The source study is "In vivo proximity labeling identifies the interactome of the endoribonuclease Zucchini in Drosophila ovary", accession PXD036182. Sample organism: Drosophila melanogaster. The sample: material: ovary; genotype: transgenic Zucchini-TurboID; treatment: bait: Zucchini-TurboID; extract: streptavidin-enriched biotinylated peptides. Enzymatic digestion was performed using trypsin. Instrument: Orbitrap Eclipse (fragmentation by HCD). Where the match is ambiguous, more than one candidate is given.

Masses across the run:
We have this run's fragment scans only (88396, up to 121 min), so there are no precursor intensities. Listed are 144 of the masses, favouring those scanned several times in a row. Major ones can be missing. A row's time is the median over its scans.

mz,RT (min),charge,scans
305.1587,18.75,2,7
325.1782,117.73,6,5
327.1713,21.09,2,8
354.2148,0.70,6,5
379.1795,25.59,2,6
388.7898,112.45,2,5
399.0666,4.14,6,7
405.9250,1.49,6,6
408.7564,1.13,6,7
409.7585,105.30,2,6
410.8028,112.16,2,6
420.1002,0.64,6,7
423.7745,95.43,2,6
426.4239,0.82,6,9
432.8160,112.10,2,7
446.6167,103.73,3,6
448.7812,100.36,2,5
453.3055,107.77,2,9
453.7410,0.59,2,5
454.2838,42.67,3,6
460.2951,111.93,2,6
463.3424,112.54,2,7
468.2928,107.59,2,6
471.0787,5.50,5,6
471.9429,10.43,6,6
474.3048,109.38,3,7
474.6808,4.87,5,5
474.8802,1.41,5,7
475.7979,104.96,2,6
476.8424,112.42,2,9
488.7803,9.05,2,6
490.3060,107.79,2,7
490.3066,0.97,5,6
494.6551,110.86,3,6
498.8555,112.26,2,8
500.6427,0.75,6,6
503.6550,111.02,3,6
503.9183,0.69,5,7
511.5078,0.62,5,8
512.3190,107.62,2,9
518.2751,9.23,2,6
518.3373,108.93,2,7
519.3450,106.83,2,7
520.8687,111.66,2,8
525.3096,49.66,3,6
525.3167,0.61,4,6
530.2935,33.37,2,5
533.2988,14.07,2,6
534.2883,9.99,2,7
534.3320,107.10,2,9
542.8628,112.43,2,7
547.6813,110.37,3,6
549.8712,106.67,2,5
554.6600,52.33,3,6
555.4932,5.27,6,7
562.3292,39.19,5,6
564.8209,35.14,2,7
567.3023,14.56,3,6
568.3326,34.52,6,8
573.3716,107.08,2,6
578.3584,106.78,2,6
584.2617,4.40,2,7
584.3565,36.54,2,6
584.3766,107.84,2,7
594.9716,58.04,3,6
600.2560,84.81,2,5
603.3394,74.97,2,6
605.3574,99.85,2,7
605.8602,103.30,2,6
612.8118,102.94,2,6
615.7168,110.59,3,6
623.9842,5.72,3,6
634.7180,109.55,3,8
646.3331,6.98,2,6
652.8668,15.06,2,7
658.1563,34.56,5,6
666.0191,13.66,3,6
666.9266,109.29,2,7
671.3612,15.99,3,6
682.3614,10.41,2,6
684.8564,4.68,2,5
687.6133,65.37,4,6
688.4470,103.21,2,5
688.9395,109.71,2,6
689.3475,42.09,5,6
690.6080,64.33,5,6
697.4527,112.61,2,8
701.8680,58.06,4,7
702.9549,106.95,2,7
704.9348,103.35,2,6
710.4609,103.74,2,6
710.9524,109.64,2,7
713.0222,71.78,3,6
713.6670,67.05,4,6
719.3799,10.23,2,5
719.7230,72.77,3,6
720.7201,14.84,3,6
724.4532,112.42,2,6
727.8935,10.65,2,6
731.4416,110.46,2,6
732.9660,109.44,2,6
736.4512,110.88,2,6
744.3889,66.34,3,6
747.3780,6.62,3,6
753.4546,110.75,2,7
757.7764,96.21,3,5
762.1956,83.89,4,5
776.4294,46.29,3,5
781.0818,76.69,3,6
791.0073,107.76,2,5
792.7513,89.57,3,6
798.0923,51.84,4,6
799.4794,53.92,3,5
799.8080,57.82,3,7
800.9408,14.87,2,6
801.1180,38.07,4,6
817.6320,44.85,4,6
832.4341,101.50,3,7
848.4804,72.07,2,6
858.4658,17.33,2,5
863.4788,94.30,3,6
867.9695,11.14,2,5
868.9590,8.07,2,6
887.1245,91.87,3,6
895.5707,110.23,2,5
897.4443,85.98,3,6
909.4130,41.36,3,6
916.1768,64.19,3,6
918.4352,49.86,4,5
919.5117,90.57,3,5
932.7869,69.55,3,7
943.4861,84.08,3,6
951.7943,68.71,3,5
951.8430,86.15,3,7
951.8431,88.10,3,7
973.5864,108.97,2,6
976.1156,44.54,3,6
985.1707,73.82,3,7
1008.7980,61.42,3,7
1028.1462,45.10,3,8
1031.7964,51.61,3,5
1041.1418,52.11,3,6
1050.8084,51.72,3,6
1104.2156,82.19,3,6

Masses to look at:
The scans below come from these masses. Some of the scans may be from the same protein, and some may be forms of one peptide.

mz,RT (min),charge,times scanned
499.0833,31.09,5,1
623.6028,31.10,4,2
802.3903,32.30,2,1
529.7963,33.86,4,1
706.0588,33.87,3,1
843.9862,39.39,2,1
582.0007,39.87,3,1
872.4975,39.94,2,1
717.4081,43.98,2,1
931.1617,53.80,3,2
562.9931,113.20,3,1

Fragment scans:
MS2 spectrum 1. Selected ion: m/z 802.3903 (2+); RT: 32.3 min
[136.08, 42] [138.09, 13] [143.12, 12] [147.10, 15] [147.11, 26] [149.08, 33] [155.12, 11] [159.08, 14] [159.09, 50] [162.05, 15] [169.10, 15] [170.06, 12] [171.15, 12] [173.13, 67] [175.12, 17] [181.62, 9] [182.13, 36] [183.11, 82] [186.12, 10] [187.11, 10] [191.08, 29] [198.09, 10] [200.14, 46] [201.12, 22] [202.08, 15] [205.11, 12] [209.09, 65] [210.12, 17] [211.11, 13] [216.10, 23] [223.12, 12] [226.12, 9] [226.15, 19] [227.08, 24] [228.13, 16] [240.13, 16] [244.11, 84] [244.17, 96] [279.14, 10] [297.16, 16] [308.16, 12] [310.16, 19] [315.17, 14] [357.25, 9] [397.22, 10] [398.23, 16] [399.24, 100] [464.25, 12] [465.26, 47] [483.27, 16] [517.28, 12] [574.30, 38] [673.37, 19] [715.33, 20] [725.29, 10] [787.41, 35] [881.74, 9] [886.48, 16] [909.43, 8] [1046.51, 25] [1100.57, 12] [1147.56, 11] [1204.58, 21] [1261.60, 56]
Labelled peaks:
ion	m/z
y1	147.11
imm. W	159.09
internal-GGT-H2O	198.09
internal-GGT	216.10
y2-H2O	226.15
b2	244.11
y2	244.17
internal-VGGT	315.17
y3	357.25
y4	517.28
y5	574.30
y6	673.37
y7	787.41
y8	886.48
y9	1046.51
y10	1147.56
y11	1204.58
y12	1261.60
Rank 1: WGVGGTC[Carbamidomethyl]VNVGC[Carbamidomethyl]IPK (firm)

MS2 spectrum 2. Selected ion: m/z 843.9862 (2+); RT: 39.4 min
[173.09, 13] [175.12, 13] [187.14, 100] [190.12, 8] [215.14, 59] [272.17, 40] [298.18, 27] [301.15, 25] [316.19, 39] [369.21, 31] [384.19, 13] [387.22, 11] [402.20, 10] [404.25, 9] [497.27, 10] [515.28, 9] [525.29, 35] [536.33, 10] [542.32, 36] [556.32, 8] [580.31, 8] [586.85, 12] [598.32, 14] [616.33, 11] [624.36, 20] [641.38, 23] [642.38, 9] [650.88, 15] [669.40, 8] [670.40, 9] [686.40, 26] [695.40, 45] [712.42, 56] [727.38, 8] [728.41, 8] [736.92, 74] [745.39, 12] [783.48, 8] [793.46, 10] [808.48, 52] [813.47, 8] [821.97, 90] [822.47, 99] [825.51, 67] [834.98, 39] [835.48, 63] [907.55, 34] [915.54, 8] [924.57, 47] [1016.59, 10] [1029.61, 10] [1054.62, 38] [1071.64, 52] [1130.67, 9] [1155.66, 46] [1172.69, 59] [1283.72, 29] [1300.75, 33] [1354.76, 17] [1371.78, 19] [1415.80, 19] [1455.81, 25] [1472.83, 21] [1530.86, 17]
Labelled peaks:
ion	m/z
internal-TA	173.09
y1	175.12
a2	187.14
b2	215.14
y2	272.17
b3-H2O	298.18
internal-TAQ	301.15
b3	316.19
b4-H2O	369.21
b4	387.22
internal-TAQT	402.20
b5-H2O	497.27
b5	515.28
y5-NH3	525.29
y10++	536.33
y5	542.32
y11++	586.85
b6-H2O	598.32
b6	616.33
y6-NH3	624.36
y6	641.38
y12++	650.88
y13++	686.40
y7-NH3	695.40
y7	712.42
y14-NH3++	728.41
y14++	736.92
b7-H2O	745.39
y15++	793.46
y8-NH3	808.48
y8	825.51
parent-H2O++	834.98
parent-NH3++	835.48
y9-NH3	907.55
y9	924.57
y10-NH3	1054.62
y10	1071.64
y11-NH3	1155.66
y11	1172.69
y12-NH3	1283.72
y12	1300.75
y13-NH3	1354.76
y13	1371.78
b14	1415.80
y14-NH3	1455.81
y14	1472.83
Rank 1: TITAQTFVIAVGGRPR (firm)

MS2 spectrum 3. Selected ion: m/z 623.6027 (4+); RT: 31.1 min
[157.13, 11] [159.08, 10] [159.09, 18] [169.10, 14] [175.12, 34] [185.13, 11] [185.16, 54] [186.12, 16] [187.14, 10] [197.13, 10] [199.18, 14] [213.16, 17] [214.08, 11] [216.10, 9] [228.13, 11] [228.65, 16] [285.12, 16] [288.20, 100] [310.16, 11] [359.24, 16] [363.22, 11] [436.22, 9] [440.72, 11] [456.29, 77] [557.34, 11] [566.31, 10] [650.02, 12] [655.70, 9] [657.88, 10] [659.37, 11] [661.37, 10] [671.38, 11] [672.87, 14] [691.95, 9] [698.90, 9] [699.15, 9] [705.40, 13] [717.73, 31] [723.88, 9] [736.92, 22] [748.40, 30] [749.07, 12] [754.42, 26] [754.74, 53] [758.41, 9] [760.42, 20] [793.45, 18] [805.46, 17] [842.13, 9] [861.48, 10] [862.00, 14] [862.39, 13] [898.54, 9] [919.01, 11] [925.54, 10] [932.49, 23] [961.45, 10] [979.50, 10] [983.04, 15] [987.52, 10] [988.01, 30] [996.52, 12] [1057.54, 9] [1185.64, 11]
Labelled peaks:
ion	m/z
imm. W	159.09
y1	175.12
a2	185.16
b2	213.16
y2	288.20
internal-VTRV	456.29
y16+++	655.70
y11++	672.87
y18+++	717.73
y12++	736.92
y19+++	760.42
y13++	793.45
y14++	862.00
y15++	919.01
y16++	983.04
Rank 1: LVQSVQNHIKSVNWVTRVDLR (firm)

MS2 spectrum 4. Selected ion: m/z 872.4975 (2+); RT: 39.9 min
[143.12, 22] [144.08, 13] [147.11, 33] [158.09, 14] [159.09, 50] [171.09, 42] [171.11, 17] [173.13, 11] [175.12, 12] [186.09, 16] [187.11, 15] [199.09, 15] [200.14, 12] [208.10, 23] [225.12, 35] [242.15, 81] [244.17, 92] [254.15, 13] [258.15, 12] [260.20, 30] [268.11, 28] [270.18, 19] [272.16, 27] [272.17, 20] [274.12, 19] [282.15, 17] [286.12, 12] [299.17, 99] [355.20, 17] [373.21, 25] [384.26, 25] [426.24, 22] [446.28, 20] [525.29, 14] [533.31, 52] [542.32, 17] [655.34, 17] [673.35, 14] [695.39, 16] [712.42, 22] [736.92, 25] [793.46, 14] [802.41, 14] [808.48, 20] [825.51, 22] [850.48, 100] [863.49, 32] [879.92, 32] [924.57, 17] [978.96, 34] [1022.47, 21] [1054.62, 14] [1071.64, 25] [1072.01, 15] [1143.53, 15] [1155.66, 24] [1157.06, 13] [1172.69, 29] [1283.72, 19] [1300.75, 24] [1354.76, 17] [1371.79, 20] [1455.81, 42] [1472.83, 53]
Against scan 2, the neutral mass is about 57.02 Da heavier. The peaks in common include that scan's y7, y8, y9, y10, y11, y12, y13 and y15++. Shifted by that mass: that scan's b2 to 272.16, b3 to 373.21, b6 to 673.35, b14 to 1472.83.
Labelled peaks:
ion	m/z
internal-AV-CO	143.12
y1-NH3	158.09
internal-AV	171.11
y1	175.12
a2	244.17
b2-H2O	254.15
b2	272.16
y2	272.17
b3-H2O	355.20
b3	373.21
b4-H2O	426.24
y5-NH3	525.29
y5	542.32
b6-H2O	655.34
b6	673.35
y7-NH3	695.39
y7	712.42
b14++	736.92
y15++	793.46
b7-H2O	802.41
y8-NH3	808.48
y8	825.51
parent-H2O++	863.49
y9	924.57
y10-NH3	1054.62
y10	1071.64
y11-NH3	1155.66
y11	1172.69
y12-NH3	1283.72
y12	1300.75
y13-NH3	1354.76
y13	1371.79
b14-NH3	1455.81
b14	1472.83
Rank 1: [Carbamidomethyl]-TITAQTFVIAVGGRPR (good)

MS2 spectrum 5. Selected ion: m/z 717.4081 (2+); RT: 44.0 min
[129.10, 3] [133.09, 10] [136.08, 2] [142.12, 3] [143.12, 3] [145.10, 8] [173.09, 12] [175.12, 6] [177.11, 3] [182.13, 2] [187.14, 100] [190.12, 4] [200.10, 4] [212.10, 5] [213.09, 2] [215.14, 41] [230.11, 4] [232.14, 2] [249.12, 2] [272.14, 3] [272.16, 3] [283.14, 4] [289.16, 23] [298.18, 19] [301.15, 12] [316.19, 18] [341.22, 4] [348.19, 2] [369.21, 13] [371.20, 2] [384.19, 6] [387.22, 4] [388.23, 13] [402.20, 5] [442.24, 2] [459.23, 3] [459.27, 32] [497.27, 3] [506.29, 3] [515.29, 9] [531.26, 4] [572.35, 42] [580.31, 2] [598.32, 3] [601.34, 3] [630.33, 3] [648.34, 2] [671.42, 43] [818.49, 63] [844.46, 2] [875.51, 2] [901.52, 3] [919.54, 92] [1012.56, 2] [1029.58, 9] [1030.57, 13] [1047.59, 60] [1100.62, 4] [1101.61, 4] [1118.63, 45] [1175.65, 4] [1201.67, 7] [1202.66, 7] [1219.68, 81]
Relative to scan 2, the neutral mass is about 253.16 Da lighter. The peaks in common include scan 2's b2, b3, b4 and y1. Shifted by that mass: scan 2's y5 to 289.16 (y3 here), y6 to 388.23 (y4 here), y7 to 459.27 (y5 here), y8 to 572.35 (y6 here), y9 to 671.42 (y7 here).
Labelled peaks:
ion	m/z
internal-TA-CO	145.10
internal-TA	173.09
y1	175.12
a2	187.14
internal-AQ	200.10
internal-QT-H2O	212.10
b2	215.14
internal-QT	230.11
y2	232.14
internal-TF	249.12
y3-NH3	272.14
internal-TAQ-H2O	283.14
y3	289.16
b3-H2O	298.18
internal-TAQ	301.15
b3	316.19
internal-IAVG	341.22
internal-TFV	348.19
b4-H2O	369.21
y4-NH3	371.20
b4	387.22
y4	388.23
internal-TAQT	402.20
y5-NH3	442.24
y5	459.27
b5-H2O	497.27
y10-H2O++	515.29
y6	572.35
b6-H2O	598.32
y12-H2O++	601.34
y7	671.42
y8	818.49
b8-H2O	844.46
y9-H2O	901.52
y9	919.54
y10-H2O	1029.58
y10-NH3	1030.57
y10	1047.59
y11-H2O	1100.62
y11-NH3	1101.61
y11	1118.63
y12-H2O	1201.67
y12	1219.68
Rank 1: TITAQTFVIAVGGR (firm)

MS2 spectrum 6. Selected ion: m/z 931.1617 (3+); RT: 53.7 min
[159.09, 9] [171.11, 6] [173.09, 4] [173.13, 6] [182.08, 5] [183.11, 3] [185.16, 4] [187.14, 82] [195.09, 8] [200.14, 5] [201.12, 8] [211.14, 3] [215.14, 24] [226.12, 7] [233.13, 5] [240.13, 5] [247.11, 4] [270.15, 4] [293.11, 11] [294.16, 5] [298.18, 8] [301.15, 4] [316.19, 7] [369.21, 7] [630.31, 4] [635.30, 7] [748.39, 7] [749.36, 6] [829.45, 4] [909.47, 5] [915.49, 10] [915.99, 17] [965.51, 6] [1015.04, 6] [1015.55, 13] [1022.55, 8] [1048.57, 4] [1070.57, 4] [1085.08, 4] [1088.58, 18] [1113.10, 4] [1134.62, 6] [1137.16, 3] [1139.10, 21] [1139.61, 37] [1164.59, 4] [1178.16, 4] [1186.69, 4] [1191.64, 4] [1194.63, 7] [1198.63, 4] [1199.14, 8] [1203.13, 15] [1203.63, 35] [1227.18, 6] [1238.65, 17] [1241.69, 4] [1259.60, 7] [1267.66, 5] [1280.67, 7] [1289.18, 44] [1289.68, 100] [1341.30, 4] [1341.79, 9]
Against scan 2, the neutral mass is about 1104.51 Da heavier. The peaks in common include that scan's b2 and b3. Moved by the same mass, divided by the ion's charge: that scan's y10++ to 1088.58 (y20++ here), y11++ to 1139.10 (y21++ here), y12++ to 1203.13 (y22++ here), y13++ to 1238.65 (y23++ here), y14++ to 1289.18 (y24++ here).
Labelled peaks:
ion	m/z
internal-AV	171.11
internal-TA	173.09
y1	182.08
a2	187.14
internal-IP	211.14
b2	215.14
internal-PGA	226.12
y2-H2O	293.11
b3-H2O	298.18
internal-TAQ	301.15
b3	316.19
b4-H2O	369.21
y6	635.30
y7	748.39
y18++	965.51
y19++	1015.04
y19++ iso1	1015.55
b19++	1022.55
b20-NH3++	1070.57
y20++	1088.58
y21++	1139.10
y21++ iso1	1139.61
b23++	1191.64
y22-NH3++	1194.63
y22++	1203.13
y22++ iso1	1203.63
y23++	1238.65
b13-H2O	1241.69
y24-NH3++	1280.67
y24++	1289.18
y24++ iso1	1289.68
Rank 1: TITAQTFVIAVGGRPRYPDIPGAVEY (good)

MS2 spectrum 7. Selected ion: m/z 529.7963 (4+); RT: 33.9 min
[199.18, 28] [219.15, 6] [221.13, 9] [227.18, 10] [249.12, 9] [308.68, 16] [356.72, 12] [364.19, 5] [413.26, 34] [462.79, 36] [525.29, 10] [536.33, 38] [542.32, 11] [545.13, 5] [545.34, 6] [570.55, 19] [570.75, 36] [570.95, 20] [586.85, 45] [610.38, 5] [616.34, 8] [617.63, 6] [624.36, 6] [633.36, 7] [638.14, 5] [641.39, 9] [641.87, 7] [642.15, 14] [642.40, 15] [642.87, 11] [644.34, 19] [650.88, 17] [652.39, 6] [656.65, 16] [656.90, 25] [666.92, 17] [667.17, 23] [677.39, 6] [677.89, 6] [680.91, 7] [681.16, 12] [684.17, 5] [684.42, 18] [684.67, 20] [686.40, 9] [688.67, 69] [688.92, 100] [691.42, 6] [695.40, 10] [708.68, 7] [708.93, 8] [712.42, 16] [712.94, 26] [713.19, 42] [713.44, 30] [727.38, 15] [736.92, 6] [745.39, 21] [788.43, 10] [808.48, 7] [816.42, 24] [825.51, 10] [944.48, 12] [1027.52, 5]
Compared with scan 4, this peptide measures about 372.18 Da heavier. The peaks in common include that scan's y5, y7 and y8. Shifted by that mass: that scan's b2 to 644.34 (b6 here), b3 to 745.39 (b7 here).
Labelled peaks:
ion	m/z
y7++	356.72
b7-H2O++	364.19
y8++	413.26
y9++	462.79
parent-H2O++++	525.29
y10++	536.33
y5	542.32
y11++	586.85
a6	616.34
y6-NH3	624.36
y6	641.39
y12-H2O++	641.87
b6	644.34
y12++	650.88
y13-H2O++	677.39
y13-NH3++	677.89
y13++	686.40
y7-NH3	695.40
y7	712.42
b7-H2O	727.38
y14++	736.92
b7	745.39
a8	788.43
y8-NH3	808.48
b8	816.42
y8	825.51
b9	944.48
b10-H2O	1027.52
Rank 1: SGERTITAQTFVIAVGGRPR (firm)

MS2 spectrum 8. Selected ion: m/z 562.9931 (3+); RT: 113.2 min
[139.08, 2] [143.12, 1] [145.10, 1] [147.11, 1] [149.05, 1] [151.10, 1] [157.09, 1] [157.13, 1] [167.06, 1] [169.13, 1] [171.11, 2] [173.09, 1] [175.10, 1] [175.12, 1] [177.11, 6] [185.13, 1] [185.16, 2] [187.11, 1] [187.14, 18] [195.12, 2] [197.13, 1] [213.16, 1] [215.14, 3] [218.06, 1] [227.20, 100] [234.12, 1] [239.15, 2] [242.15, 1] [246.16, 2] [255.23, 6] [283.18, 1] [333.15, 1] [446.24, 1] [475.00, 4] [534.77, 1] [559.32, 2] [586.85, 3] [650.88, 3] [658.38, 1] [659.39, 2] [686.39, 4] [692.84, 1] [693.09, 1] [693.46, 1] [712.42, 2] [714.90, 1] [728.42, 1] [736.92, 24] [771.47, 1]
Same neutral mass as scan 2, at another charge, but 74 min later. Shared peaks include scan 2's b2, y1, y7, y11++, y12++, y13++ and y14++.
Labelled peaks:
ion	m/z
y1	175.12
a2	187.14
b2-H2O	197.13
b2	215.14
y11++	586.85
y12++	650.88
y13++	686.39
y7	712.42
y14++	736.92
Rank 1: TITAQTFVIAVGGRPR (good)

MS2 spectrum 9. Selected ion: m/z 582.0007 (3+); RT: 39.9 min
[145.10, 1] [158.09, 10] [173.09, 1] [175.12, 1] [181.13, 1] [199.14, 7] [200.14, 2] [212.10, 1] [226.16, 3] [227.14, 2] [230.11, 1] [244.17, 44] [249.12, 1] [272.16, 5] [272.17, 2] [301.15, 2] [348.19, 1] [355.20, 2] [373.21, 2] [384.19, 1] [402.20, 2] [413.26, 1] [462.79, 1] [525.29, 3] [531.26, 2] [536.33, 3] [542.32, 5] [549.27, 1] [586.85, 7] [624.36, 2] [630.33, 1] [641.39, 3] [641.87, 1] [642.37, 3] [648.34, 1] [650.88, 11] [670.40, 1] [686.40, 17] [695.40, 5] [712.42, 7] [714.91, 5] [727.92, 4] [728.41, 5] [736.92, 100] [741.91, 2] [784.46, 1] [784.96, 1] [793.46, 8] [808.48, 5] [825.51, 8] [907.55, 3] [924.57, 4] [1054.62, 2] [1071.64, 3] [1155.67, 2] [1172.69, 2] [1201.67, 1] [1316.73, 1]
Same neutral mass as scan 4, in a different charge state and at about the same time. Shared peaks include scan 4's y2, y5, y7, y8, y9, y10, y11 and y15++.
Labelled peaks:
ion	m/z
internal-TA-CO	145.10
y1-NH3	158.09
internal-TA	173.09
y1	175.12
internal-QT-H2O	212.10
internal-QT	230.11
a2	244.17
internal-TF	249.12
b2	272.16
y2	272.17
internal-TAQ	301.15
internal-TFV	348.19
b3-H2O	355.20
b3	373.21
internal-TAQT	402.20
y8++	413.26
y9++	462.79
y5-NH3	525.29
y10++	536.33
y5	542.32
y11++	586.85
y6-NH3	624.36
y6	641.39
y12-H2O++	641.87
y12-NH3++	642.37
y12++	650.88
y13++	686.40
y7-NH3	695.40
y7	712.42
b14-H2O++	727.92
b14-H2O++ iso1	728.41
b14++	736.92
y15-H2O++	784.46
y15-NH3++	784.96
y15++	793.46
y8-NH3	808.48
y8	825.51
y9-NH3	907.55
y9	924.57
y10-NH3	1054.62
y10	1071.64
y11-NH3	1155.67
y11	1172.69
b13	1316.73
Rank 1: [Carbamidomethyl]-TITAQTFVIAVGGRPR (good)

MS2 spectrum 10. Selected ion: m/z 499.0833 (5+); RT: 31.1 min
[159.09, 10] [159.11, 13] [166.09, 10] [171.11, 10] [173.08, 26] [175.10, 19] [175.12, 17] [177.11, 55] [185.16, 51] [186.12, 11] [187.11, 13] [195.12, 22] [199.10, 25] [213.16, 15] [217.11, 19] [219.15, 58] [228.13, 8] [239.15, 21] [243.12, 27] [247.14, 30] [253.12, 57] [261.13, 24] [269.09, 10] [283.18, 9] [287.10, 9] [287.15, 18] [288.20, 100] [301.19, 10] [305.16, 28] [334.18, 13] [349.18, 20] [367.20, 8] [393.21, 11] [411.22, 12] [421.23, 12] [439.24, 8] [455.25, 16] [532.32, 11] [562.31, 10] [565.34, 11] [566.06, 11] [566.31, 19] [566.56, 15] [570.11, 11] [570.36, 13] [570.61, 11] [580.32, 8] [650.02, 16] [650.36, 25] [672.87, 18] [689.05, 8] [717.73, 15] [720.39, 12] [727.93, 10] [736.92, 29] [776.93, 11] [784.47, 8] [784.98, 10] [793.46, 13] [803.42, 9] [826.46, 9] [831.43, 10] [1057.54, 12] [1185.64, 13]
Same neutral mass as scan 3, in a different charge state and at about the same time. Recurring here: that scan's b2, y1, y2, y11++, y12++, y13++ and y18+++.
Labelled peaks:
ion	m/z
imm. W	159.09
y1	175.12
a2	185.16
b2	213.16
y2	288.20
b4-NH3	411.22
y11++	672.87
y18+++	717.73
y12++	736.92
y13++	793.46
Rank 1: LVQSVQNHIKSVNWVTRVDLR (good)

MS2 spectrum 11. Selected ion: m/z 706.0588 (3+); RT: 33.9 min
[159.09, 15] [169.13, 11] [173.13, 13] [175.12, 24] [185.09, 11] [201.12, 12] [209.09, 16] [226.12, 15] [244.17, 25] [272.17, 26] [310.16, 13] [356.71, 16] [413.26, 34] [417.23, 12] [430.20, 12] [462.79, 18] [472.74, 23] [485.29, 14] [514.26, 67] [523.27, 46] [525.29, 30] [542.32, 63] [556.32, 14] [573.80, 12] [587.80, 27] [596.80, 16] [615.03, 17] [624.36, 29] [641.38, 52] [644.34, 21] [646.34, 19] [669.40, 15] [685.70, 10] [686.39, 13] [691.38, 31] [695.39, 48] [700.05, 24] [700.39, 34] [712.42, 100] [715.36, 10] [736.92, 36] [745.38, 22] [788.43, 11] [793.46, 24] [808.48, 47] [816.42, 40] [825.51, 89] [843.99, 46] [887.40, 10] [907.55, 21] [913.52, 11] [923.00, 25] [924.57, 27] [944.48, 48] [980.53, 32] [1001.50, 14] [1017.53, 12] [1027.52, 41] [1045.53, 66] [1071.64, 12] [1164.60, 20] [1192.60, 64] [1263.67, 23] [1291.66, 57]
Same neutral mass as scan 7, at another charge and at about the same time. Recurring here: scan 7's y6, y7, y7++, y8, y8++, y9++, y13++ and y14++.
Labelled peaks:
ion	m/z
y1	175.12
y2	272.17
y7++	356.71
y8++	413.26
b4	430.20
y9++	462.79
b9++	472.74
y4	485.29
b10-H2O++	514.26
b10++	523.27
y5-NH3	525.29
y5	542.32
b11-H2O++	587.80
b11++	596.80
y17+++	615.03
y6-NH3	624.36
y6	641.38
b6	644.34
b12++	646.34
y13++	686.39
y7-NH3	695.39
parent-H2O+++	700.05
parent-NH3+++	700.39
y7	712.42
y14++	736.92
b7	745.38
a8	788.43
y15++	793.46
y8-NH3	808.48
b8	816.42
y8	825.51
y16++	843.99
y9-NH3	907.55
y17-NH3++	913.52
b18++	923.00
y9	924.57
b9	944.48
a10	1017.53
b10-H2O	1027.52
b10	1045.53
y10	1071.64
a11	1164.60
b11	1192.60
a12	1263.67
b12	1291.66
Rank 1: SGERTITAQTFVIAVGGRPR (firm)

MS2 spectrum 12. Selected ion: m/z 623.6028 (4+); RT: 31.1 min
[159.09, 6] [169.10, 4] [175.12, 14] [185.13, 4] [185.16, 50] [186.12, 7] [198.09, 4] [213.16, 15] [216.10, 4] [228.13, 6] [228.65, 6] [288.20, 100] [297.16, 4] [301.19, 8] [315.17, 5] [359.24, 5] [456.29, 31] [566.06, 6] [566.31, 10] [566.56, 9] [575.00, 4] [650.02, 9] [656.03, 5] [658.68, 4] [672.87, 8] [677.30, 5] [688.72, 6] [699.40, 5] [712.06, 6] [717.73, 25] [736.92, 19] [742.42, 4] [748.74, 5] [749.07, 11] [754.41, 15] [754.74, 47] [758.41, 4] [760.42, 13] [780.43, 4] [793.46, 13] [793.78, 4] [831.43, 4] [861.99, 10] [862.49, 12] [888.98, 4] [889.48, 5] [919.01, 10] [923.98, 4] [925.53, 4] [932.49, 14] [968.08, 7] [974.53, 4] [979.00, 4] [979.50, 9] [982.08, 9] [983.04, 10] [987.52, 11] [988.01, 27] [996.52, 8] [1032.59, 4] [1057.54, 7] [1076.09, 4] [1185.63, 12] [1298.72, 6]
The same precursor as scan 3 and at about the same time. The peaks in common include scan 3's y11++, y12++, y13++, y14++, y15++, y16++, y18+++ and y19+++.
Labelled peaks:
ion	m/z
imm. W	159.09
y1	175.12
a2	185.16
internal-QS-H2O	198.09
b2	213.16
internal-QS	216.10
internal-VQ	228.13
y2	288.20
internal-VQS-H2O	297.16
internal-VQS	315.17
internal-VTRV	456.29
y14+++	575.00
y11++	672.87
y17+++	688.72
y18+++	717.73
y12++	736.92
y6-NH3	742.42
y19+++	760.42
y13++	793.46
y14++	861.99
y14++ iso1	862.49
y15++	919.01
y16-NH3++	974.53
y16++	983.04
y18++	1076.09
Rank 1: LVQSVQNHIKSVNWVTRVDLR (firm)

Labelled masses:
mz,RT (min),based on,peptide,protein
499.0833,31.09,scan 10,LVQSVQNHIKSVNWVTRVDLR,Trxr1
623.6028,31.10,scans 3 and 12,LVQSVQNHIKSVNWVTRVDLR,Trxr1
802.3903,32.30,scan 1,WGVGGTC[Carbamidomethyl]VNVGC[Carbamidomethyl]IPK,Trxr1
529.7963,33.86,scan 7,SGERTITAQTFVIAVGGRPR,Trxr1
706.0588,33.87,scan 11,SGERTITAQTFVIAVGGRPR,Trxr1
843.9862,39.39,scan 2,TITAQTFVIAVGGRPR,Trxr1
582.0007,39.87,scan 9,[Carbamidomethyl]-TITAQTFVIAVGGRPR,Trxr1
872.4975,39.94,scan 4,[Carbamidomethyl]-TITAQTFVIAVGGRPR,Trxr1
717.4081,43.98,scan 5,TITAQTFVIAVGGR,Trxr1
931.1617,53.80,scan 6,TITAQTFVIAVGGRPRYPDIPGAVEY,Trxr1
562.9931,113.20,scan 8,TITAQTFVIAVGGRPR,Trxr1

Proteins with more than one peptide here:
- Scans 1, 2, 3, 4, 5, 6, 7, 8, 9, 10, 11 and 12: 6 peptides of Thioredoxin reductase 1, mitochondrial (Trxr1, P91938). These scans cover residues 156-170, 204-224 and 249-278 of its 596 residues.